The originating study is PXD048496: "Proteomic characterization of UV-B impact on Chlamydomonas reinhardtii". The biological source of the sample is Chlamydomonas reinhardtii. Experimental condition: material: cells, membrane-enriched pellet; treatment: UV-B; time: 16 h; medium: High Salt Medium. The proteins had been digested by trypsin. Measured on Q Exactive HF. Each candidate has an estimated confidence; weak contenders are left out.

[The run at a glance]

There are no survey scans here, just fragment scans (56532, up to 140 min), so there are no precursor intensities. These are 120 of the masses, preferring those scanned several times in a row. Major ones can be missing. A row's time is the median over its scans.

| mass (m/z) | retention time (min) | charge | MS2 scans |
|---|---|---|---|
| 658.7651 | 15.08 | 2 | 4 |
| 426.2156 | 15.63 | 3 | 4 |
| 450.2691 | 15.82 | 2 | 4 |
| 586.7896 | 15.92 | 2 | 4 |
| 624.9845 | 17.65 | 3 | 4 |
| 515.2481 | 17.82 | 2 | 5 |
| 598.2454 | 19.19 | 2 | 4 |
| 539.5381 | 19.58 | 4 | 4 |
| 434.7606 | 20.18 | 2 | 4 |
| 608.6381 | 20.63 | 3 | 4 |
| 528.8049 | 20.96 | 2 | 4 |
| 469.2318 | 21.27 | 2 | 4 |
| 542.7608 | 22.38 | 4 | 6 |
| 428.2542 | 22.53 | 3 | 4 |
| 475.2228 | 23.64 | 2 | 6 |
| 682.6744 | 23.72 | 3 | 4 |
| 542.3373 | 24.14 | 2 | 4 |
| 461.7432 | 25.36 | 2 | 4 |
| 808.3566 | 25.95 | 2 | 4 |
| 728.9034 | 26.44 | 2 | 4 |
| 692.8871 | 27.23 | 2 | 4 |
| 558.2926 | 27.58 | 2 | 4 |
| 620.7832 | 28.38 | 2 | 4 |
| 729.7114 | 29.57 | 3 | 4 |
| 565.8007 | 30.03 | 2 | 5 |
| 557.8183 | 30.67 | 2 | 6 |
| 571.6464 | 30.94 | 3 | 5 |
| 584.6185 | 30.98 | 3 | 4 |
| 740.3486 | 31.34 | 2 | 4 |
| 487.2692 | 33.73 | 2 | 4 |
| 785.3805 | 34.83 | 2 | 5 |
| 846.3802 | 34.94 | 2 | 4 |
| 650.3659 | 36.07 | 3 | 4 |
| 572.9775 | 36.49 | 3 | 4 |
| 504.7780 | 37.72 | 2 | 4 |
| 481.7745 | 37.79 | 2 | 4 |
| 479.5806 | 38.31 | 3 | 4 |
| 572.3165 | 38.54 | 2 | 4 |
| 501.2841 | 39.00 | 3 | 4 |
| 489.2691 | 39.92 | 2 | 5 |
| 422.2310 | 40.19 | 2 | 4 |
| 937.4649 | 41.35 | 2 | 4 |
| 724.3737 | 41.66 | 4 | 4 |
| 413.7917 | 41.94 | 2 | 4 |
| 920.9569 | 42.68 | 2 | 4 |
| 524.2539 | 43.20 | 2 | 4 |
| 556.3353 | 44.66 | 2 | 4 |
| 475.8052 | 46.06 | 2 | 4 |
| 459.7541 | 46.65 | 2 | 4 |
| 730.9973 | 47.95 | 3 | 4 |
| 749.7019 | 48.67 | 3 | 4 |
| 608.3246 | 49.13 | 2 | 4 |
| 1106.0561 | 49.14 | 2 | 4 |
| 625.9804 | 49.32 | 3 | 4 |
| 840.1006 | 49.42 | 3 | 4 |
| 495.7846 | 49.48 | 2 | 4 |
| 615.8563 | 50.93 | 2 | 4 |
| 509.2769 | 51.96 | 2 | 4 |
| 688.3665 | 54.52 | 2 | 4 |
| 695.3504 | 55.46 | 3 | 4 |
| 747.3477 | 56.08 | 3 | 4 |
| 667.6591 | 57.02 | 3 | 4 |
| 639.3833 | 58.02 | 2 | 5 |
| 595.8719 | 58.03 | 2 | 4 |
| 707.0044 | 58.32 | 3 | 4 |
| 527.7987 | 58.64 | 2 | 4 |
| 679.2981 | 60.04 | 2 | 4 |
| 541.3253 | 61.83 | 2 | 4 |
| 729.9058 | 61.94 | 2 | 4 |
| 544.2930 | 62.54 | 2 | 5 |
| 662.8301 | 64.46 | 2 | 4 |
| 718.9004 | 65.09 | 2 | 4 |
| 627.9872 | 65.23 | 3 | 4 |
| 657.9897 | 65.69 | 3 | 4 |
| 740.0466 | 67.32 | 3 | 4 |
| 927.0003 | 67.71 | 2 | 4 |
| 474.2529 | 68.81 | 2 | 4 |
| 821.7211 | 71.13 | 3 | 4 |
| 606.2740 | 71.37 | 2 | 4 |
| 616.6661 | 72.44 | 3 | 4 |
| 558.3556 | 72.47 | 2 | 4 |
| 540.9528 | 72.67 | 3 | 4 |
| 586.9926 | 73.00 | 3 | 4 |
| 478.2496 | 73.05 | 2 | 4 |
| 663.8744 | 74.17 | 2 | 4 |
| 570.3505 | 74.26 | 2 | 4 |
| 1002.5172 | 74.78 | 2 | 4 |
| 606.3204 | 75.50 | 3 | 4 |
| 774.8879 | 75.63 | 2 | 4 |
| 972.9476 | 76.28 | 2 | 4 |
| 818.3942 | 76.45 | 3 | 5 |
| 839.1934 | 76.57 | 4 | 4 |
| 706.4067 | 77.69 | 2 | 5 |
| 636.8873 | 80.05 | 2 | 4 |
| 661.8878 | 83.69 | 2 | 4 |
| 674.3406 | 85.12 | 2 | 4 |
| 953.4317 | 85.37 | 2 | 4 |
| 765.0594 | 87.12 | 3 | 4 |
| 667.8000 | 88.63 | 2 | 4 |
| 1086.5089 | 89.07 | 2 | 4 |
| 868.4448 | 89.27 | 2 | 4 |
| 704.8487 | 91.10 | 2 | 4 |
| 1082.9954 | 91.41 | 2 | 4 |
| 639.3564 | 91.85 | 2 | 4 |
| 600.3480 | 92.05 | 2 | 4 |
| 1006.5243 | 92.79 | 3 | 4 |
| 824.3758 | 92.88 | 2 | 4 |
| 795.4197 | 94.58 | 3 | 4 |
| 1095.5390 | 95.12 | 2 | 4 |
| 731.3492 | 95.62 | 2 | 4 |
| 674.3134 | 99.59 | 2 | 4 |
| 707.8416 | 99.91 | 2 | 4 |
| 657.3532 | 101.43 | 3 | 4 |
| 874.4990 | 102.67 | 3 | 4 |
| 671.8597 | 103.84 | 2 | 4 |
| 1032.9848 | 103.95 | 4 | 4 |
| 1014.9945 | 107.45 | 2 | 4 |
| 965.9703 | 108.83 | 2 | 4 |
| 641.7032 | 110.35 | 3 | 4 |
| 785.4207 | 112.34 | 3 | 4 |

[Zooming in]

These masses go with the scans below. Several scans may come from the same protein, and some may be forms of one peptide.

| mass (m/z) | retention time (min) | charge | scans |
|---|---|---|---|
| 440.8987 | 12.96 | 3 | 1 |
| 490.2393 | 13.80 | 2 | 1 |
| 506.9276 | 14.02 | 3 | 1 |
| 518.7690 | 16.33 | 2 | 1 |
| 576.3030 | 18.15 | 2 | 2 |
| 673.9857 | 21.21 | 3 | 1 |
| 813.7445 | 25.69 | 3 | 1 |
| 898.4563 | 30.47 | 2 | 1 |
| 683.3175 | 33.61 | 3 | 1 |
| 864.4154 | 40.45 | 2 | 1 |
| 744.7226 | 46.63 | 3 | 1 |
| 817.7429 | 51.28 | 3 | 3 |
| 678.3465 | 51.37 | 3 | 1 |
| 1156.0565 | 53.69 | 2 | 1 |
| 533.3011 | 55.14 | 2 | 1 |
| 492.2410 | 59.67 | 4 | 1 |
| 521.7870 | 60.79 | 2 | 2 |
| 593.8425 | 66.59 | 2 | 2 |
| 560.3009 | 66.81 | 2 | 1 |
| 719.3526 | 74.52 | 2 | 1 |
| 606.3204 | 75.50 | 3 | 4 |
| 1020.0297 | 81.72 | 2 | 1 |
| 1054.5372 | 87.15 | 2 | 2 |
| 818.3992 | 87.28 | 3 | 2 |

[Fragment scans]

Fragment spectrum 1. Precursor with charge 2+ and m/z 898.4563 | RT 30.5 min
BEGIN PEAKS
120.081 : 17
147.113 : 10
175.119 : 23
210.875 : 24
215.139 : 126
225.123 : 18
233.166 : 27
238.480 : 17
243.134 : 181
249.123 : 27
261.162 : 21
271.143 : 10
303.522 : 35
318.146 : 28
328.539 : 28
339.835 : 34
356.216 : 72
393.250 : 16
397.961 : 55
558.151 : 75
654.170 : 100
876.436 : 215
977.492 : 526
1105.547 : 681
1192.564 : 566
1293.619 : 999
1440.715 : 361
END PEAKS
Possible peptides:
1. EIIFTSGATESNNTAIK | 0.99
Protein: cysteine desulfurase (CHLRE_02g146250v5, A0A2K3E3W0)
Fragment matches:
BEGIN PEAKS
120.081 : 17 <immonium F>
147.113 : 10 <y1>
175.119 : 23 <?>
210.875 : 24 <?>
215.139 : 126 <a2>
225.123 : 18 <b2-H2O>
233.166 : 27 <int. IF-CO>
238.480 : 17 <?>
243.134 : 181 <b2>
249.123 : 27 <int. FT>
261.162 : 21 <int. IF>
271.143 : 10 <?>
303.522 : 35 <?>
318.146 : 28 <?>
328.539 : 28 <?>
339.835 : 34 <?>
356.216 : 72 <b3>
393.250 : 16 <?>
397.961 : 55 <?>
558.151 : 75 <?>
654.170 : 100 <?>
876.436 : 215 <y8>
977.492 : 526 <y9>
1105.547 : 681 <y11>
1192.564 : 566 <y12>
1293.619 : 999 <y13>
1440.715 : 361 <y14>
END PEAKS

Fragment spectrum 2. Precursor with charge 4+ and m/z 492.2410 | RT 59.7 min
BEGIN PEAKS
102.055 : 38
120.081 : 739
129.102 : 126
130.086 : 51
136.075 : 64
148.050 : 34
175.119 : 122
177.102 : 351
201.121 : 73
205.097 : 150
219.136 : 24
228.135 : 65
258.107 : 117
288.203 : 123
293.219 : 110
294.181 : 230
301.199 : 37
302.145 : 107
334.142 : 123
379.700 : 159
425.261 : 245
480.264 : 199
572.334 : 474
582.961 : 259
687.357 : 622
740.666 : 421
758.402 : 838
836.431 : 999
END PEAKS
Possible peptides:
1. GFQEKDFEQVADFIHR | 0.90
Protein: Serine hydroxymethyltransferase (CHLRE_09g411900v5, A8J4R9)
Fragment matches:
BEGIN PEAKS
102.055 : 38 <immonium E>
120.081 : 739 <immonium F>
129.102 : 126 <?>
130.086 : 51 <?>
136.075 : 64 <?>
148.050 : 34 <?>
175.119 : 122 <y1>
177.102 : 351 <a2>
201.121 : 73 <?>
205.097 : 150 <b2>
219.136 : 24 <?>
228.135 : 65 <int. QV>
258.107 : 117 <int. QE>
288.203 : 123 <?>
293.219 : 110 <?>
294.181 : 230 <?>
301.199 : 37 <?>
302.145 : 107 <?>
334.142 : 123 <?>
379.700 : 159 <y6++>
425.261 : 245 <y3>
480.264 : 199 <?>
572.334 : 474 <y4>
582.961 : 259 <?>
687.357 : 622 <y5>
740.666 : 421 <?>
758.402 : 838 <?>
836.431 : 999 <?>
END PEAKS

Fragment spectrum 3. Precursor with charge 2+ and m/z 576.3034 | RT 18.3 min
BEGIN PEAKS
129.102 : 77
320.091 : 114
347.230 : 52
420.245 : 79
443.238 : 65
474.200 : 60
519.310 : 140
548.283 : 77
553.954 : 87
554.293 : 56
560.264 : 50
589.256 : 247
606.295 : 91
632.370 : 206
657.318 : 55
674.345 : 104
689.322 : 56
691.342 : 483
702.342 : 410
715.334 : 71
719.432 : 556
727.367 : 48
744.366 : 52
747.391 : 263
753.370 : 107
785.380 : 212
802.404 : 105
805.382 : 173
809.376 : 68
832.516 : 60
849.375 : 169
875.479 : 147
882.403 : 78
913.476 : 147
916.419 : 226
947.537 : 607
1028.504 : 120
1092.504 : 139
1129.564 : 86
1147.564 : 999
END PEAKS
Possible peptides:
1. GM[+15.9949]DISIVTTAK | 0.99
Protein: Large ribosomal subunit protein uL5c (rpl5, Q8HTL1)
Fragment matches:
BEGIN PEAKS
129.102 : 77 <y1-H2O>
320.091 : 114 <b3>
347.230 : 52 <?>
420.245 : 79 <y4>
443.238 : 65 <?>
474.200 : 60 <?>
519.310 : 140 <y5>
548.283 : 77 <?>
553.954 : 87 <?>
554.293 : 56 <?>
560.264 : 50 <?>
589.256 : 247 <?>
606.295 : 91 <?>
632.370 : 206 <?>
657.318 : 55 <?>
674.345 : 104 <?>
689.322 : 56 <?>
691.342 : 483 <?>
702.342 : 410 <?>
715.334 : 71 <?>
719.432 : 556 <y7>
727.367 : 48 <?>
744.366 : 52 <?>
747.391 : 263 <?>
753.370 : 107 <?>
785.380 : 212 <?>
802.404 : 105 <?>
805.382 : 173 <?>
809.376 : 68 <?>
832.516 : 60 <y8>
849.375 : 169 <?>
875.479 : 147 <?>
882.403 : 78 <?>
913.476 : 147 <?>
916.419 : 226 <?>
947.537 : 607 <y9>
1028.504 : 120 <?>
1092.504 : 139 <?>
1129.564 : 86 <?>
1147.564 : 999 <?>
END PEAKS

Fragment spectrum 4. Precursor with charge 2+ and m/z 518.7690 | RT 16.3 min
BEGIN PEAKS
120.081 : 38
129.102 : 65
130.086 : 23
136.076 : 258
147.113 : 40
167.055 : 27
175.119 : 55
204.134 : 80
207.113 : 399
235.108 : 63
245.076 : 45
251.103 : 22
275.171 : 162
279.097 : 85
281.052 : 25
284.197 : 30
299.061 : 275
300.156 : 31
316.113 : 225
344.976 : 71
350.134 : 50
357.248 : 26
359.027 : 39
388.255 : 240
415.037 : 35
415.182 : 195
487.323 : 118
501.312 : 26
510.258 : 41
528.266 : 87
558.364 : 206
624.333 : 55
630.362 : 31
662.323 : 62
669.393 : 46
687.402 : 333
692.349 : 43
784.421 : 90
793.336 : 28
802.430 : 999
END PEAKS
Possible peptides:
1. AYDEAVLAGK | 0.99
Protein: Uncharacterized protein (CHLRE_09g402300v5, A8J1J8)
Fragment matches:
BEGIN PEAKS
120.081 : 38 <?>
129.102 : 65 <y1-H2O>
130.086 : 23 <y1-NH3>
136.076 : 258 <immonium Y>
147.113 : 40 <y1>
167.055 : 27 <?>
175.119 : 55 <?>
204.134 : 80 <y2>
207.113 : 399 <a2>
235.108 : 63 <b2>
245.076 : 45 <int. DE>
251.103 : 22 <int. YD-CO>
275.171 : 162 <y3>
279.097 : 85 <int. YD>
281.052 : 25 <?>
284.197 : 30 <int. AVL>
299.061 : 275 <?>
300.156 : 31 <int. EAV>
316.113 : 225 <int. DEA>
344.976 : 71 <?>
350.134 : 50 <b3>
357.248 : 26 <?>
359.027 : 39 <?>
388.255 : 240 <y4>
415.037 : 35 <?>
415.182 : 195 <int. DEAV>
487.323 : 118 <y5>
501.312 : 26 <?>
510.258 : 41 <precursor-NH3++>
528.266 : 87 <?>
558.364 : 206 <y6>
624.333 : 55 <?>
630.362 : 31 <?>
662.323 : 62 <?>
669.393 : 46 <y7-H2O>
687.402 : 333 <y7>
692.349 : 43 <?>
784.421 : 90 <y8-H2O>
793.336 : 28 <?>
802.430 : 999 <y8>
END PEAKS

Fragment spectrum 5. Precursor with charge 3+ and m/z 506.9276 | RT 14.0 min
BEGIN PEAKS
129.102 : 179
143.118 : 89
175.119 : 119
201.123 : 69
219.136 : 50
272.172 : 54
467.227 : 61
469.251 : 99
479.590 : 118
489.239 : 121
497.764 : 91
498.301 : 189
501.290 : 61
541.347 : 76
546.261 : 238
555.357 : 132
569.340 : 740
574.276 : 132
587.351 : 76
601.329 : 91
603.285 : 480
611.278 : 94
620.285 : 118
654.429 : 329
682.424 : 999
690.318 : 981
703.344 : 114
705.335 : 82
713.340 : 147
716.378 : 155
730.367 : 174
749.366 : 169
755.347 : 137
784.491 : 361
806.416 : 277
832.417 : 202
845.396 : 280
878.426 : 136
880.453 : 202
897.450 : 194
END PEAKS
Possible peptides:
1. VRLEALM[+15.9949]SGGGQER | 0.99
Protein: cysteine desulfurase (CHLRE_02g146250v5, A0A2K3E3W0)
Fragment matches:
BEGIN PEAKS
129.102 : 179 <?>
143.118 : 89 <?>
175.119 : 119 <y1>
201.123 : 69 <?>
219.136 : 50 <?>
272.172 : 54 <?>
467.227 : 61 <?>
469.251 : 99 <?>
479.590 : 118 <?>
489.239 : 121 <y4>
497.764 : 91 <?>
498.301 : 189 <b4>
501.290 : 61 <?>
541.347 : 76 <a5>
546.261 : 238 <y5>
555.357 : 132 <?>
569.340 : 740 <b5>
574.276 : 132 <?>
587.351 : 76 <?>
601.329 : 91 <?>
603.285 : 480 <y6>
611.278 : 94 <?>
620.285 : 118 <?>
654.429 : 329 <a6>
682.424 : 999 <b6>
690.318 : 981 <y7>
703.344 : 114 <?>
705.335 : 82 <?>
713.340 : 147 <?>
716.378 : 155 <?>
730.367 : 174 <?>
749.366 : 169 <?>
755.347 : 137 <?>
784.491 : 361 <?>
806.416 : 277 <?>
832.417 : 202 <?>
845.396 : 280 <?>
878.426 : 136 <?>
880.453 : 202 <?>
897.450 : 194 <?>
END PEAKS

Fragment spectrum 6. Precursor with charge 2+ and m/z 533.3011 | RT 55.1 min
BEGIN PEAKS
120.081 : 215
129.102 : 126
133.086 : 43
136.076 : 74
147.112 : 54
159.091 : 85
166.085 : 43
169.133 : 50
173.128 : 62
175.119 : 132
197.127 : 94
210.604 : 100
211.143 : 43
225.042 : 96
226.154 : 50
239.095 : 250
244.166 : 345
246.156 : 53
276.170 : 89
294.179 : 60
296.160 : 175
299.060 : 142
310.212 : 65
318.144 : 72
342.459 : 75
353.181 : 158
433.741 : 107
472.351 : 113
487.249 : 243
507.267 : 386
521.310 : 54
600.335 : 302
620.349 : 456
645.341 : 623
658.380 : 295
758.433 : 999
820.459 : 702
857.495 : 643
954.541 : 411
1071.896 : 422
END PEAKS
Possible peptides:
1. [-17.0265]-QIAGLIGADPK | 0.99
Protein: cysteine desulfurase (CHLRE_02g146250v5, A0A2K3E3W0)
Fragment matches:
BEGIN PEAKS
120.081 : 215 <?>
129.102 : 126 <y1-H2O>
133.086 : 43 <?>
136.076 : 74 <?>
147.112 : 54 <y1>
159.091 : 85 <?>
166.085 : 43 <?>
169.133 : 50 <?>
173.128 : 62 <?>
175.119 : 132 <?>
197.127 : 94 <a2>
210.604 : 100 <?>
211.143 : 43 <?>
225.042 : 96 <?>
226.154 : 50 <y2-H2O>
239.095 : 250 <?>
244.166 : 345 <y2>
246.156 : 53 <?>
276.170 : 89 <?>
294.179 : 60 <?>
296.160 : 175 <b3>
299.060 : 142 <?>
310.212 : 65 <?>
318.144 : 72 <?>
342.459 : 75 <?>
353.181 : 158 <b4>
433.741 : 107 <?>
472.351 : 113 <?>
487.249 : 243 <y5>
507.267 : 386 <?>
521.310 : 54 <?>
600.335 : 302 <y6>
620.349 : 456 <?>
645.341 : 623 <?>
658.380 : 295 <?>
758.433 : 999 <?>
820.459 : 702 <?>
857.495 : 643 <?>
954.541 : 411 <?>
1071.896 : 422 <?>
END PEAKS

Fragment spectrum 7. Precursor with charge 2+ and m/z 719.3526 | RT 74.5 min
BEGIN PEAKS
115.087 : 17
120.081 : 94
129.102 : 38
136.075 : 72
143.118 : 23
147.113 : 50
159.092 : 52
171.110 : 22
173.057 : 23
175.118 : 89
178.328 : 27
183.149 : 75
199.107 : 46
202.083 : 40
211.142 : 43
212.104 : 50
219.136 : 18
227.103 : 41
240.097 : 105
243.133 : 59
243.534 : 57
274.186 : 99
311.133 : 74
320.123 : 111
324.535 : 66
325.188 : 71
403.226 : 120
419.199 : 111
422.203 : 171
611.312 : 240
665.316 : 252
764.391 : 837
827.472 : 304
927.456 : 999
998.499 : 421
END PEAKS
Possible peptides:
1. [-17.0265]-QQISAYVFDEVR | 0.99
Protein: Band 7 domain-containing protein (CHLRE_16g690879v5, A0A2K3CW89)
Fragment matches:
BEGIN PEAKS
115.087 : 17 <?>
120.081 : 94 <immonium F>
129.102 : 38 <?>
136.075 : 72 <immonium Y>
143.118 : 23 <?>
147.113 : 50 <?>
159.092 : 52 <?>
171.110 : 22 <?>
173.057 : 23 <?>
175.118 : 89 <y1>
178.328 : 27 <?>
183.149 : 75 <?>
199.107 : 46 <?>
202.083 : 40 <?>
211.142 : 43 <?>
212.104 : 50 <a2>
219.136 : 18 <?>
227.103 : 41 <?>
240.097 : 105 <b2>
243.133 : 59 <?>
243.534 : 57 <?>
274.186 : 99 <y2>
311.133 : 74 <?>
320.123 : 111 <?>
324.535 : 66 <?>
325.188 : 71 <a3>
403.226 : 120 <y3>
419.199 : 111 <?>
422.203 : 171 <b4-H2O>
611.312 : 240 <?>
665.316 : 252 <y5>
764.391 : 837 <y6>
827.472 : 304 <?>
927.456 : 999 <y7>
998.499 : 421 <y8>
END PEAKS

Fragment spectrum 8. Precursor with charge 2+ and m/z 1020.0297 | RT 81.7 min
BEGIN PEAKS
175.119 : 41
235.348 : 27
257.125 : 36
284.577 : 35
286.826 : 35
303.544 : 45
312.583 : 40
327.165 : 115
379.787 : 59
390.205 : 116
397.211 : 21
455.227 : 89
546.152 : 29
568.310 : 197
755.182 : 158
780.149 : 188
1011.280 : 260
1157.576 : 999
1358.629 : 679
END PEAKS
Possible peptides:
1. [+27.9949]-AVQQLLSNPEAGAEDTVLR | 0.40
Protein: Uncharacterized protein (CHLRE_12g520600v5, A8J5Y7), if the peptide is right
Fragment matches:
BEGIN PEAKS
175.119 : 41 <y1>
235.348 : 27 <?>
257.125 : 36 <int. QQ>
284.577 : 35 <?>
286.826 : 35 <?>
303.544 : 45 <?>
312.583 : 40 <?>
327.165 : 115 <b3>
379.787 : 59 <?>
390.205 : 116 <?>
397.211 : 21 <?>
455.227 : 89 <b4>
546.152 : 29 <?>
568.310 : 197 <b5>
755.182 : 158 <?>
780.149 : 188 <?>
1011.280 : 260 <?>
1157.576 : 999 <y11>
1358.629 : 679 <y13>
END PEAKS

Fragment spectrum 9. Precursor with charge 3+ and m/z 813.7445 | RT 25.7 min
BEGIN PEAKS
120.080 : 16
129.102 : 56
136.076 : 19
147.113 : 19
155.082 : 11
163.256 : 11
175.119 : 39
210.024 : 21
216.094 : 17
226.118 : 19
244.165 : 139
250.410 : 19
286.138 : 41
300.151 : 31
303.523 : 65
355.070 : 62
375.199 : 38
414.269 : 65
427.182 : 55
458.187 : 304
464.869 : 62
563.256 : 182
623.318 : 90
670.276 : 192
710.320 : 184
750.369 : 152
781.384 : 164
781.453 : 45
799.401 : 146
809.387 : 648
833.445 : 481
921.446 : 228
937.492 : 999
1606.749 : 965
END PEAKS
Possible peptides:
1. RYQDFVKPGSANQDPIFTNNK | 0.90
Protein: Chlorophyll a-b binding protein, chloroplastic (LhcI-1, Q75VZ0)
Fragment matches:
BEGIN PEAKS
120.080 : 16 <immonium F>
129.102 : 56 <y1-H2O>
136.076 : 19 <immonium Y>
147.113 : 19 <y1>
155.082 : 11 <int. PG>
163.256 : 11 <?>
175.119 : 39 <?>
210.024 : 21 <?>
216.094 : 17 <?>
226.118 : 19 <?>
244.165 : 139 <?>
250.410 : 19 <?>
286.138 : 41 <?>
300.151 : 31 <?>
303.523 : 65 <?>
355.070 : 62 <?>
375.199 : 38 <y3>
414.269 : 65 <?>
427.182 : 55 <?>
458.187 : 304 <?>
464.869 : 62 <?>
563.256 : 182 <b4>
623.318 : 90 <y5>
670.276 : 192 <?>
710.320 : 184 <b5>
750.369 : 152 <?>
781.384 : 164 <?>
781.453 : 45 <?>
799.401 : 146 <?>
809.387 : 648 <b6>
833.445 : 481 <y7>
921.446 : 228 <?>
937.492 : 999 <b7>
1606.749 : 965 <b14>
END PEAKS

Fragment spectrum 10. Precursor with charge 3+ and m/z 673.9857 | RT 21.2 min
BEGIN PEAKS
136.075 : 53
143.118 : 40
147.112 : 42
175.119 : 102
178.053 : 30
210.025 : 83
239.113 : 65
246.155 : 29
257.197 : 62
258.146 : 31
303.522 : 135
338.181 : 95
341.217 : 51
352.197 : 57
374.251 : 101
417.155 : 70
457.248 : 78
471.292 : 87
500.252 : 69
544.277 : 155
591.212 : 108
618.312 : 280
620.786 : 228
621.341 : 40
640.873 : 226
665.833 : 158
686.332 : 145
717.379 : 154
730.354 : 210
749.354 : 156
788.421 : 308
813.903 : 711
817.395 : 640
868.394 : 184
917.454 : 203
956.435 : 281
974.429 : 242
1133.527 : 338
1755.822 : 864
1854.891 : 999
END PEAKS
Possible peptides:
1. THLYGWESEEAVEDARK | 0.99
Protein: cysteine desulfurase (CHLRE_02g146250v5, A0A2K3E3W0)
Fragment matches:
BEGIN PEAKS
136.075 : 53 <immonium Y>
143.118 : 40 <?>
147.112 : 42 <y1>
175.119 : 102 <?>
178.053 : 30 <?>
210.025 : 83 <?>
239.113 : 65 <b2>
246.155 : 29 <?>
257.197 : 62 <?>
258.146 : 31 <?>
303.522 : 135 <?>
338.181 : 95 <?>
341.217 : 51 <?>
352.197 : 57 <b3>
374.251 : 101 <y3>
417.155 : 70 <?>
457.248 : 78 <?>
471.292 : 87 <?>
500.252 : 69 <?>
544.277 : 155 <?>
591.212 : 108 <?>
618.312 : 280 <y5>
620.786 : 228 <?>
621.341 : 40 <?>
640.873 : 226 <?>
665.833 : 158 <?>
686.332 : 145 <?>
717.379 : 154 <y6>
730.354 : 210 <?>
749.354 : 156 <?>
788.421 : 308 <y7>
813.903 : 711 <?>
817.395 : 640 <?>
868.394 : 184 <?>
917.454 : 203 <y8>
956.435 : 281 <b8-H2O>
974.429 : 242 <b8>
1133.527 : 338 <y10>
1755.822 : 864 <?>
1854.891 : 999 <?>
END PEAKS
Likely co-fragmented peptide: AC[+57.0215]NAISWSPQGR (2+, m/z 673.82): y1 175.119, b4 417.155, y4 457.248, y5 544.277, y6 730.354

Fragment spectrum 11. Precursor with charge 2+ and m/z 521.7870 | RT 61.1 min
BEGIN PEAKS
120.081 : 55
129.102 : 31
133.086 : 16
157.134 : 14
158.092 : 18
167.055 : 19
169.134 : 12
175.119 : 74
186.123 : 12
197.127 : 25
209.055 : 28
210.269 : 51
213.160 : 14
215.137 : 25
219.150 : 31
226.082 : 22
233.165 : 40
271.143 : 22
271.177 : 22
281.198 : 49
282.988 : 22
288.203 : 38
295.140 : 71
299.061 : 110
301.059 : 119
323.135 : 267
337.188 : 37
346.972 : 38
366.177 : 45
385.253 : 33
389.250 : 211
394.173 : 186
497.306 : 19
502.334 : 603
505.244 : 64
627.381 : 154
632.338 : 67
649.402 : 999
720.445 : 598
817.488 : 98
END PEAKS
Possible peptides:
1. [-17.0265]-QNPAFLTLR | 0.99
Protein: Prohibitin (CHLRE_02g088000v5, A8I8V6)
Fragment matches:
BEGIN PEAKS
120.081 : 55 <immonium F>
129.102 : 31 <?>
133.086 : 16 <?>
157.134 : 14 <?>
158.092 : 18 <y1-NH3>
167.055 : 19 <?>
169.134 : 12 <?>
175.119 : 74 <y1>
186.123 : 12 <?>
197.127 : 25 <int. LT-H2O>
209.055 : 28 <b2-NH3>
210.269 : 51 <?>
213.160 : 14 <?>
215.137 : 25 <int. LT>
219.150 : 31 <?>
226.082 : 22 <b2>
233.165 : 40 <?>
271.143 : 22 <?>
271.177 : 22 <y2-NH3>
281.198 : 49 <?>
282.988 : 22 <?>
288.203 : 38 <y2>
295.140 : 71 <a3>
299.061 : 110 <?>
301.059 : 119 <?>
323.135 : 267 <b3>
337.188 : 37 <?>
346.972 : 38 <?>
366.177 : 45 <a4>
385.253 : 33 <?>
389.250 : 211 <y3>
394.173 : 186 <b4>
497.306 : 19 <?>
502.334 : 603 <y4>
505.244 : 64 <?>
627.381 : 154 <?>
632.338 : 67 <?>
649.402 : 999 <y5>
720.445 : 598 <y6>
817.488 : 98 <y7>
END PEAKS

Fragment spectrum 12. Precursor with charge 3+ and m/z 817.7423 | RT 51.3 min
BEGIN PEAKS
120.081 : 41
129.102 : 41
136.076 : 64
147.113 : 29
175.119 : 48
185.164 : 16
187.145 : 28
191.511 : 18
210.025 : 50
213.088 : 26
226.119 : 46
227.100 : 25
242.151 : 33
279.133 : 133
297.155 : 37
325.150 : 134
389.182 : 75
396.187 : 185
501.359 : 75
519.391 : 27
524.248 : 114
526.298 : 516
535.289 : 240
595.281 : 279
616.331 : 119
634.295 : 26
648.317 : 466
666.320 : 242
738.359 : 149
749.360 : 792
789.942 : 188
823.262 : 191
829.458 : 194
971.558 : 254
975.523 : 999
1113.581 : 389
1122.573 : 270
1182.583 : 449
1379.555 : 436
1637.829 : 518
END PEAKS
Possible peptides:
1. [+27.9949]-DILRPPPTGFM[+15.9949]PENVAHPYQK | 0.35
Protein: Uncharacterized protein (CHLRE_09g402300v5, A8J1J8), if the peptide is right
Fragment matches:
BEGIN PEAKS
120.081 : 41 <immonium F>
129.102 : 41 <y1-H2O>
136.076 : 64 <immonium Y>
147.113 : 29 <y1>
175.119 : 48 <?>
185.164 : 16 <?>
187.145 : 28 <?>
191.511 : 18 <?>
210.025 : 50 <?>
213.088 : 26 <?>
226.119 : 46 <?>
227.100 : 25 <?>
242.151 : 33 <?>
279.133 : 133 <?>
297.155 : 37 <?>
325.150 : 134 <?>
389.182 : 75 <int. PYQ>
396.187 : 185 <?>
501.359 : 75 <?>
519.391 : 27 <?>
524.248 : 114 <?>
526.298 : 516 <b4>
535.289 : 240 <y4>
595.281 : 279 <?>
616.331 : 119 <?>
634.295 : 26 <?>
648.317 : 466 <?>
666.320 : 242 <?>
738.359 : 149 <?>
749.360 : 792 <?>
789.942 : 188 <?>
823.262 : 191 <?>
829.458 : 194 <?>
971.558 : 254 <?>
975.523 : 999 <b9>
1113.581 : 389 <?>
1122.573 : 270 <b10>
1182.583 : 449 <y10>
1379.555 : 436 <?>
1637.829 : 518 <?>
END PEAKS

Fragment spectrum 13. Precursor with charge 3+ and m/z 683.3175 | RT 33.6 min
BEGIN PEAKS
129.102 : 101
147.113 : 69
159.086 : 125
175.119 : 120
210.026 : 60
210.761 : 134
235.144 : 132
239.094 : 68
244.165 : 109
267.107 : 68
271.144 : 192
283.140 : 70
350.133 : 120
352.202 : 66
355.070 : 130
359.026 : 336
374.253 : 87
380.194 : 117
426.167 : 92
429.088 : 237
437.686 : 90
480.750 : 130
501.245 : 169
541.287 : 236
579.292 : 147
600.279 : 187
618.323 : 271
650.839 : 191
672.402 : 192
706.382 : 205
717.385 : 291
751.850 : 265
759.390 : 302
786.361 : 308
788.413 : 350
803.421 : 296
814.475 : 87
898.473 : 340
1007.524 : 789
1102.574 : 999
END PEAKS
Against scan 10, this peptide measures about 28.00 Da heavier. The peaks in common include scan 10's y1, y3, y5, y6 and y7. Moved by the same mass: that scan's b2 to 267.107, b3 to 380.194.
Possible peptides:
1. [+27.9949]-THLYGWESEEAVEDARK | 0.80
2. T[+27.9949]HLYGWESEEAVEDARK | 0.05
Protein: cysteine desulfurase (CHLRE_02g146250v5, A0A2K3E3W0)
Fragment matches, taking the likeliest candidate:
BEGIN PEAKS
129.102 : 101 <y1-H2O>
147.113 : 69 <y1>
159.086 : 125 <?>
175.119 : 120 <?>
210.026 : 60 <?>
210.761 : 134 <?>
235.144 : 132 <?>
239.094 : 68 <?>
244.165 : 109 <?>
267.107 : 68 <b2>
271.144 : 192 <?>
283.140 : 70 <?>
350.133 : 120 <?>
352.202 : 66 <a3>
355.070 : 130 <?>
359.026 : 336 <?>
374.253 : 87 <y3>
380.194 : 117 <b3>
426.167 : 92 <?>
429.088 : 237 <?>
437.686 : 90 <?>
480.750 : 130 <?>
501.245 : 169 <?>
541.287 : 236 <?>
579.292 : 147 <?>
600.279 : 187 <b5>
618.323 : 271 <y5>
650.839 : 191 <?>
672.402 : 192 <?>
706.382 : 205 <?>
717.385 : 291 <y6>
751.850 : 265 <?>
759.390 : 302 <?>
786.361 : 308 <b6>
788.413 : 350 <y7>
803.421 : 296 <?>
814.475 : 87 <?>
898.473 : 340 <?>
1007.524 : 789 <?>
1102.574 : 999 <?>
END PEAKS

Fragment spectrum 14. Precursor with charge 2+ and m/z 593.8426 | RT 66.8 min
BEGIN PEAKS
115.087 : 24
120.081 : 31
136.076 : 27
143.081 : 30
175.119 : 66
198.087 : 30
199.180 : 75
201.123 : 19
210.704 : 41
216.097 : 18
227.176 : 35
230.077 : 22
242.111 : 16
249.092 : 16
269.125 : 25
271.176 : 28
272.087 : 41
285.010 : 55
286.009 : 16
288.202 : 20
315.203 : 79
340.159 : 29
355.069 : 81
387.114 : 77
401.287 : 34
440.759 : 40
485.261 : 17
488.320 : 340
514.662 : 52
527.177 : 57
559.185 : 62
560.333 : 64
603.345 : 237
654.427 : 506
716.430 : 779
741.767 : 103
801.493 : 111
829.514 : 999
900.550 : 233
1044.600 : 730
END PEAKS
Possible peptides:
1. AAGSALLDSLIR | 0.99
Protein: Uncharacterized protein (CHLRE_13g602450v5, A0A2K3D196)
Fragment matches:
BEGIN PEAKS
115.087 : 24 <a2>
120.081 : 31 <?>
136.076 : 27 <?>
143.081 : 30 <b2>
175.119 : 66 <y1>
198.087 : 30 <int. AGS-H2O>
199.180 : 75 <int. LL-CO>
201.123 : 19 <int. SL>
210.704 : 41 <?>
216.097 : 18 <int. AGS>
227.176 : 35 <int. LL>
230.077 : 22 <?>
242.111 : 16 <?>
249.092 : 16 <?>
269.125 : 25 <b4-H2O>
271.176 : 28 <y2-NH3>
272.087 : 41 <?>
285.010 : 55 <?>
286.009 : 16 <?>
288.202 : 20 <y2>
315.203 : 79 <?>
340.159 : 29 <b5-H2O>
355.069 : 81 <?>
387.114 : 77 <?>
401.287 : 34 <y3>
440.759 : 40 <?>
485.261 : 17 <?>
488.320 : 340 <y4>
514.662 : 52 <?>
527.177 : 57 <?>
559.185 : 62 <?>
560.333 : 64 <?>
603.345 : 237 <y5>
654.427 : 506 <?>
716.430 : 779 <y6>
741.767 : 103 <?>
801.493 : 111 <?>
829.514 : 999 <y7>
900.550 : 233 <y8>
1044.600 : 730 <y10>
END PEAKS

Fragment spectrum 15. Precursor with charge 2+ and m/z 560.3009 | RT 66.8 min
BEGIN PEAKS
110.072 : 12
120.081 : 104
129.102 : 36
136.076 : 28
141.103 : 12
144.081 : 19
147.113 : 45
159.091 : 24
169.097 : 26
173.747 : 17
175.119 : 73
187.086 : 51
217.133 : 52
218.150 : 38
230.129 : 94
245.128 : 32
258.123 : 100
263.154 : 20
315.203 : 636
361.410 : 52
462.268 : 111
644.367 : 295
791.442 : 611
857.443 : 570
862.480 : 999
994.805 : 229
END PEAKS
Possible peptides:
1. AWAFGLGLER | 0.90
Protein: phenylalanine--tRNA ligase (CHLRE_02g079600v5, A0A2K3E0H7)
Fragment matches:
BEGIN PEAKS
110.072 : 12 <?>
120.081 : 104 <immonium F>
129.102 : 36 <?>
136.076 : 28 <?>
141.103 : 12 <?>
144.081 : 19 <?>
147.113 : 45 <?>
159.091 : 24 <immonium W>
169.097 : 26 <?>
173.747 : 17 <?>
175.119 : 73 <y1>
187.086 : 51 <?>
217.133 : 52 <?>
218.150 : 38 <?>
230.129 : 94 <a2>
245.128 : 32 <?>
258.123 : 100 <b2>
263.154 : 20 <?>
315.203 : 636 <?>
361.410 : 52 <?>
462.268 : 111 <?>
644.367 : 295 <y6>
791.442 : 611 <y7>
857.443 : 570 <?>
862.480 : 999 <y8>
994.805 : 229 <?>
END PEAKS

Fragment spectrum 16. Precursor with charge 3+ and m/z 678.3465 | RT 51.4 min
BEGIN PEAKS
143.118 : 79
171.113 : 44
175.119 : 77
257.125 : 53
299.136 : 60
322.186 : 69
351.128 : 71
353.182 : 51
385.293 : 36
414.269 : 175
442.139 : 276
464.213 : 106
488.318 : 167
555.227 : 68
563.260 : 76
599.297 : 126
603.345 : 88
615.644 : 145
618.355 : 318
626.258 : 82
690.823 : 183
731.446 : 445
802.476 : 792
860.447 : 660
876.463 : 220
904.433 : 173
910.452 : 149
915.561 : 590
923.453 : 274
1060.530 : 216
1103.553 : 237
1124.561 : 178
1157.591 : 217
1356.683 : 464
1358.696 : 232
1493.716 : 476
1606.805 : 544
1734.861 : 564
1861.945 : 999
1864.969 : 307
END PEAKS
Possible peptides: unassigned

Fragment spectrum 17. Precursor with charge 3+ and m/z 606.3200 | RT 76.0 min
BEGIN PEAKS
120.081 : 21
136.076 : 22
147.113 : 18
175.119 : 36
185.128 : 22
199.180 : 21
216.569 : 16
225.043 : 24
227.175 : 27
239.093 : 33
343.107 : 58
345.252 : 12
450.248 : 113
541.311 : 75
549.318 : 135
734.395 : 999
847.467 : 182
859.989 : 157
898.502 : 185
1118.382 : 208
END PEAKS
Possible peptides:
1. LLAADEEEVLGGAVGAFR | 0.90
Protein: Uncharacterized protein (CHLRE_06g300550v5, A0A2K3DQY7)
Fragment matches:
BEGIN PEAKS
120.081 : 21 <immonium F>
136.076 : 22 <?>
147.113 : 18 <?>
175.119 : 36 <y1>
185.128 : 22 <int. LA>
199.180 : 21 <a2>
216.569 : 16 <?>
225.043 : 24 <?>
227.175 : 27 <b2>
239.093 : 33 <?>
343.107 : 58 <?>
345.252 : 12 <?>
450.248 : 113 <y4>
541.311 : 75 <?>
549.318 : 135 <y5>
734.395 : 999 <y8>
847.467 : 182 <y9>
859.989 : 157 <?>
898.502 : 185 <?>
1118.382 : 208 <?>
END PEAKS

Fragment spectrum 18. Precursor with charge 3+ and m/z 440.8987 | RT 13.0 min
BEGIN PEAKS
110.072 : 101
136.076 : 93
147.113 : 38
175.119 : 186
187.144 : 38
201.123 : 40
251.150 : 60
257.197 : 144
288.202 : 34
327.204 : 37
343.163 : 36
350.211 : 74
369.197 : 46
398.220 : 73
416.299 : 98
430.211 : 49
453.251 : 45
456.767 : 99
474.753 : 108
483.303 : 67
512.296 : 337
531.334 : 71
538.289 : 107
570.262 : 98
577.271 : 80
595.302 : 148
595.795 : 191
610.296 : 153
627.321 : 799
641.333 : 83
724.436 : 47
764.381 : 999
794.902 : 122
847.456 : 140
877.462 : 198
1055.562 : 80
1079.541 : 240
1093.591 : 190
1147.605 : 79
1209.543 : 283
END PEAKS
Possible peptides:
1. LQMALHDTHVR | 0.99
Protein: formate C-acetyltransferase (CHLRE_01g044800v5, A0A2K3E7P1)
Fragment matches:
BEGIN PEAKS
110.072 : 101 <immonium H>
136.076 : 93 <?>
147.113 : 38 <?>
175.119 : 186 <y1>
187.144 : 38 <?>
201.123 : 40 <?>
251.150 : 60 <int. LH>
257.197 : 144 <?>
288.202 : 34 <?>
327.204 : 37 <?>
343.163 : 36 <?>
350.211 : 74 <?>
369.197 : 46 <?>
398.220 : 73 <?>
416.299 : 98 <?>
430.211 : 49 <?>
453.251 : 45 <?>
456.767 : 99 <?>
474.753 : 108 <y8++>
483.303 : 67 <?>
512.296 : 337 <y4>
531.334 : 71 <?>
538.289 : 107 <?>
570.262 : 98 <?>
577.271 : 80 <?>
595.302 : 148 <y10-H2O++>
595.795 : 191 <y10-NH3++>
610.296 : 153 <y5-NH3>
627.321 : 799 <y5>
641.333 : 83 <?>
724.436 : 47 <?>
764.381 : 999 <y6>
794.902 : 122 <?>
847.456 : 140 <?>
877.462 : 198 <y7>
1055.562 : 80 <?>
1079.541 : 240 <y9>
1093.591 : 190 <?>
1147.605 : 79 <?>
1209.543 : 283 <?>
END PEAKS

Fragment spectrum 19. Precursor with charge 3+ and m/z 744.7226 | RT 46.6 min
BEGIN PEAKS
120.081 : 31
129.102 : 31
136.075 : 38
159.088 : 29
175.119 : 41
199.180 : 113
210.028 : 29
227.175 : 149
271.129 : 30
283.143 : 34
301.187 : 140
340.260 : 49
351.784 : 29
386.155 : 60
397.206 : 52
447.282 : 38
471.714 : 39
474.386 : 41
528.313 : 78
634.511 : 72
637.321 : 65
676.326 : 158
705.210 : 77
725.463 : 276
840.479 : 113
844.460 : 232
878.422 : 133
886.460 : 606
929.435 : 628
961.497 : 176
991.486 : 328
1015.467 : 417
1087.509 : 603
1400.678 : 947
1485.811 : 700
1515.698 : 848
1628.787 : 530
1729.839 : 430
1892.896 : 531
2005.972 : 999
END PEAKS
Possible peptides:
1. LLLYTLN[+0.9840]GGRDEVSGDQVGPK | 0.90
Protein: formate C-acetyltransferase (CHLRE_01g044800v5, A0A2K3E7P1)
Fragment matches:
BEGIN PEAKS
120.081 : 31 <?>
129.102 : 31 <y1-H2O>
136.075 : 38 <immonium Y>
159.088 : 29 <?>
175.119 : 41 <?>
199.180 : 113 <a2>
210.028 : 29 <?>
227.175 : 149 <b2>
271.129 : 30 <?>
283.143 : 34 <?>
301.187 : 140 <y3>
340.260 : 49 <b3>
351.784 : 29 <?>
386.155 : 60 <?>
397.206 : 52 <?>
447.282 : 38 <?>
471.714 : 39 <?>
474.386 : 41 <?>
528.313 : 78 <y5>
634.511 : 72 <?>
637.321 : 65 <?>
676.326 : 158 <?>
705.210 : 77 <?>
725.463 : 276 <?>
840.479 : 113 <?>
844.460 : 232 <?>
878.422 : 133 <?>
886.460 : 606 <y9>
929.435 : 628 <?>
961.497 : 176 <?>
991.486 : 328 <?>
1015.467 : 417 <?>
1087.509 : 603 <?>
1400.678 : 947 <y14>
1485.811 : 700 <?>
1515.698 : 848 <y15>
1628.787 : 530 <y16>
1729.839 : 430 <y17>
1892.896 : 531 <y18>
2005.972 : 999 <y19>
END PEAKS

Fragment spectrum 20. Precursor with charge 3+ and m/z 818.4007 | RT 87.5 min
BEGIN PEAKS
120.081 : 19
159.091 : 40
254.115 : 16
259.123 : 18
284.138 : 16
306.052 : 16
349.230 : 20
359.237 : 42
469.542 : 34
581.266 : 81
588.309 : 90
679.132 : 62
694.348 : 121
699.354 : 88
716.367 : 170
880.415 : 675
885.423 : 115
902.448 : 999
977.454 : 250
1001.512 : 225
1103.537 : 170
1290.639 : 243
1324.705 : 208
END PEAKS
Possible peptides:
1. [+27.9949]-NLSTHLADPWSTTVWQNDLAR | 0.85
Protein: Chlorophyll a-b binding protein, chloroplastic (LhcI-1, Q75VZ0)
Fragment matches:
BEGIN PEAKS
120.081 : 19 <?>
159.091 : 40 <immonium W>
254.115 : 16 <?>
259.123 : 18 <?>
284.138 : 16 <int. PW>
306.052 : 16 <?>
349.230 : 20 <?>
359.237 : 42 <y3>
469.542 : 34 <?>
581.266 : 81 <b5>
588.309 : 90 <y5>
679.132 : 62 <?>
694.348 : 121 <b6>
699.354 : 88 <?>
716.367 : 170 <y6>
880.415 : 675 <b8>
885.423 : 115 <y7-NH3>
902.448 : 999 <y7>
977.454 : 250 <b9>
1001.512 : 225 <y8>
1103.537 : 170 <?>
1290.639 : 243 <y11>
1324.705 : 208 <?>
END PEAKS

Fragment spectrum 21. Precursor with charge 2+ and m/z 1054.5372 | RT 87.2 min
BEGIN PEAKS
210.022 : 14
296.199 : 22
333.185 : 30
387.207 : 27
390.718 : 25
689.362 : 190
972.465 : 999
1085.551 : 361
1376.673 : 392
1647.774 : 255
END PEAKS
Possible peptides:
1. VTIFGDVYQLPADLQDSAR | 0.90
Protein: CREG-like beta-barrel domain-containing protein (CHLRE_12g520200v5, A8J605)
Fragment matches:
BEGIN PEAKS
210.022 : 14 <?>
296.199 : 22 <b3-H2O>
333.185 : 30 <y3>
387.207 : 27 <?>
390.718 : 25 <?>
689.362 : 190 <y6>
972.465 : 999 <y9>
1085.551 : 361 <y10>
1376.673 : 392 <y12>
1647.774 : 255 <y15>
END PEAKS

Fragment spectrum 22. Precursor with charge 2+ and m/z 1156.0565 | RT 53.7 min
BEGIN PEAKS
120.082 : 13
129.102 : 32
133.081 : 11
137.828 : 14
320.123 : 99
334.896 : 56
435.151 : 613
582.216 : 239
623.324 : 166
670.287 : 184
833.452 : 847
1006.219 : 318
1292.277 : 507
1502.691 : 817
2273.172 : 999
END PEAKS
Possible peptides:
1. [+27.9949]-YQDFVKPGSANQDPIFTNNK | 0.40
Protein: Chlorophyll a-b binding protein, chloroplastic (LhcI-1, Q75VZ0), if the peptide is right
Fragment matches:
BEGIN PEAKS
120.082 : 13 <immonium F>
129.102 : 32 <y1-H2O>
133.081 : 11 <?>
137.828 : 14 <?>
320.123 : 99 <b2>
334.896 : 56 <?>
435.151 : 613 <b3>
582.216 : 239 <b4>
623.324 : 166 <y5>
670.287 : 184 <?>
833.452 : 847 <y7>
1006.219 : 318 <?>
1292.277 : 507 <?>
1502.691 : 817 <?>
2273.172 : 999 <?>
END PEAKS

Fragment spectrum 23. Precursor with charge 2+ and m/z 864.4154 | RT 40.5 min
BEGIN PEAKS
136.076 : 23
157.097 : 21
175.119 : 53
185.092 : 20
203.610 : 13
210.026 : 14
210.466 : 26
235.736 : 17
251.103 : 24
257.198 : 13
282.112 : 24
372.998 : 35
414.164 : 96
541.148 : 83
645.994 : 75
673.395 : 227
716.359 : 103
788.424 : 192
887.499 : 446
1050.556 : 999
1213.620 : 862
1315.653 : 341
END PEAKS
Possible peptides:
1. SPNDTYYVDANTVLR | 0.99
Protein: phenylalanine--tRNA ligase (CHLRE_02g079600v5, A0A2K3E0H7)
Fragment matches:
BEGIN PEAKS
136.076 : 23 <immonium Y>
157.097 : 21 <a2>
175.119 : 53 <y1>
185.092 : 20 <b2>
203.610 : 13 <?>
210.026 : 14 <?>
210.466 : 26 <?>
235.736 : 17 <?>
251.103 : 24 <?>
257.198 : 13 <?>
282.112 : 24 <b3-NH3>
372.998 : 35 <?>
414.164 : 96 <b4>
541.148 : 83 <?>
645.994 : 75 <?>
673.395 : 227 <y6>
716.359 : 103 <?>
788.424 : 192 <y7>
887.499 : 446 <y8>
1050.556 : 999 <y9>
1213.620 : 862 <y10>
1315.653 : 341 <?>
END PEAKS

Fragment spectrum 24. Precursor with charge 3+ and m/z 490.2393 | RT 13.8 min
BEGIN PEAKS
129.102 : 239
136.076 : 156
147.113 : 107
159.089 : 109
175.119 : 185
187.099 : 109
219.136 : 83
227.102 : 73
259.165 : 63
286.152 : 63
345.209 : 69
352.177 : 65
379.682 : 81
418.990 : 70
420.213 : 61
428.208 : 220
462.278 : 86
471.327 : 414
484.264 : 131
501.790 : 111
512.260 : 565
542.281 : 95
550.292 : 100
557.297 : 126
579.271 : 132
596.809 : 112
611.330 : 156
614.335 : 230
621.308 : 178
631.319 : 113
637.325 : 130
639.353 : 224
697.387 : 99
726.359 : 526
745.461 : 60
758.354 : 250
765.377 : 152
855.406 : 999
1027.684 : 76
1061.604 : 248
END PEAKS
Possible peptides:
1. VWTPEPHC[+57.0215]NVTK as its M+1 isotope | 0.99
Protein: Uncharacterized protein (CHLRE_12g559850v5, A8JHR3)
Fragment matches:
BEGIN PEAKS
129.102 : 239 <y1-H2O>
136.076 : 156 <?>
147.113 : 107 <y1>
159.089 : 109 <immonium W>
175.119 : 185 <?>
187.099 : 109 <?>
219.136 : 83 <?>
227.102 : 73 <?>
259.165 : 63 <?>
286.152 : 63 <b2>
345.209 : 69 <?>
352.177 : 65 <?>
379.682 : 81 <y6++>
418.990 : 70 <?>
420.213 : 61 <?>
428.208 : 220 <y7++>
462.278 : 86 <?>
471.327 : 414 <?>
484.264 : 131 <b4>
501.790 : 111 <?>
512.260 : 565 <?>
542.281 : 95 <?>
550.292 : 100 <?>
557.297 : 126 <?>
579.271 : 132 <?>
596.809 : 112 <?>
611.330 : 156 <?>
614.335 : 230 <?>
621.308 : 178 <y5>
631.319 : 113 <?>
637.325 : 130 <?>
639.353 : 224 <?>
697.387 : 99 <?>
726.359 : 526 <?>
745.461 : 60 <?>
758.354 : 250 <y6>
765.377 : 152 <?>
855.406 : 999 <y7>
1027.684 : 76 <?>
1061.604 : 248 <?>
END PEAKS

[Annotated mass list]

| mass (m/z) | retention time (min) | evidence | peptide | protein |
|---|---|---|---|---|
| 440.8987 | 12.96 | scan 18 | LQMALHDTHVR | formate C-acetyltransferase (A0A2K3E7P1) |
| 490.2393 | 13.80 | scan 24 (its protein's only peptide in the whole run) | VWTPEPHC[+57.0215]NVTK as its M+1 isotope | Uncharacterized protein (A8JHR3) (rests on one peptide) |
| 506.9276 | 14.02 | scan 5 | VRLEALM[+15.9949]SGGGQER | cysteine desulfurase (A0A2K3E3W0) |
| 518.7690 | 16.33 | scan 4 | AYDEAVLAGK | Uncharacterized protein (A8J1J8) |
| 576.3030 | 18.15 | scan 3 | GM[+15.9949]DISIVTTAK | rpl5 |
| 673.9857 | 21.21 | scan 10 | THLYGWESEEAVEDARK | cysteine desulfurase (A0A2K3E3W0) |
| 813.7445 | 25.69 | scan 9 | RYQDFVKPGSANQDPIFTNNK | LhcI-1 |
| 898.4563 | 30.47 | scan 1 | EIIFTSGATESNNTAIK | cysteine desulfurase (A0A2K3E3W0) |
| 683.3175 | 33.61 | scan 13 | [+27.9949]-THLYGWESEEAVEDARK (site uncertain) | cysteine desulfurase (A0A2K3E3W0) |
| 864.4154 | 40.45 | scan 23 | SPNDTYYVDANTVLR | phenylalanine--tRNA ligase (A0A2K3E0H7) |
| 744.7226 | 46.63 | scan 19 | LLLYTLN[+0.9840]GGRDEVSGDQVGPK | formate C-acetyltransferase (A0A2K3E7P1) |
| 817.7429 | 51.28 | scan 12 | [+27.9949]-DILRPPPTGFM[+15.9949]PENVAHPYQK (only a guess) | Uncharacterized protein (A8J1J8), if the peptide is right |
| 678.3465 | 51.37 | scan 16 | unassigned | - |
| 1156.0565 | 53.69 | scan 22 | [+27.9949]-YQDFVKPGSANQDPIFTNNK (only a guess) | LhcI-1, if the peptide is right |
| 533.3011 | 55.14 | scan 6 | [-17.0265]-QIAGLIGADPK | cysteine desulfurase (A0A2K3E3W0) |
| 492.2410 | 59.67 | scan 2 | GFQEKDFEQVADFIHR | Serine hydroxymethyltransferase (A8J4R9) |
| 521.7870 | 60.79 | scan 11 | [-17.0265]-QNPAFLTLR | Prohibitin (A8I8V6) |
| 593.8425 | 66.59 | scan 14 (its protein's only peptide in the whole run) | AAGSALLDSLIR | Uncharacterized protein (A0A2K3D196) (rests on one peptide) |
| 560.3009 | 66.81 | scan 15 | AWAFGLGLER | phenylalanine--tRNA ligase (A0A2K3E0H7) |
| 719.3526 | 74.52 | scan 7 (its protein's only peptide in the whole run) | [-17.0265]-QQISAYVFDEVR | Band 7 domain-containing protein (A0A2K3CW89) (rests on one peptide) |
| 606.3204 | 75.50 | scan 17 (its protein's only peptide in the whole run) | LLAADEEEVLGGAVGAFR | Uncharacterized protein (A0A2K3DQY7) (rests on one peptide) |
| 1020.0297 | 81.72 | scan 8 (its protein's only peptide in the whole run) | [+27.9949]-AVQQLLSNPEAGAEDTVLR (only a guess) | Uncharacterized protein (A8J5Y7), if the peptide is right (rests on one peptide) |
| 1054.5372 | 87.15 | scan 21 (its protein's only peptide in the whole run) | VTIFGDVYQLPADLQDSAR | CREG-like beta-barrel domain-containing protein (A8J605) (rests on one peptide) |
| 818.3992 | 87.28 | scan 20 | [+27.9949]-NLSTHLADPWSTTVWQNDLAR | LhcI-1 |

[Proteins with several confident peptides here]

- Scans 1, 5, 6, 10 and 13: 4 peptides of cysteine desulfurase (CHLRE_02g146250v5, A0A2K3E3W0). These scans cover residues 97-141 and 281-294 of its 464 residues.
- Scans 9 and 20: 2 peptides of Chlorophyll a-b binding protein, chloroplastic (LhcI-1, Q75VZ0). These scans cover residues 164-184 and 243-263 of its 264 residues. Scan 22 may belong here too.
- Scans 15 and 23: 2 peptides of phenylalanine--tRNA ligase (CHLRE_02g079600v5, A0A2K3E0H7). These scans cover residues 150-164 and 296-305 of its 434 residues.
- Scans 18 and 19: 2 peptides of formate C-acetyltransferase (CHLRE_01g044800v5, A0A2K3E7P1). These scans cover residues 514-534 and 584-594 of its 830 residues.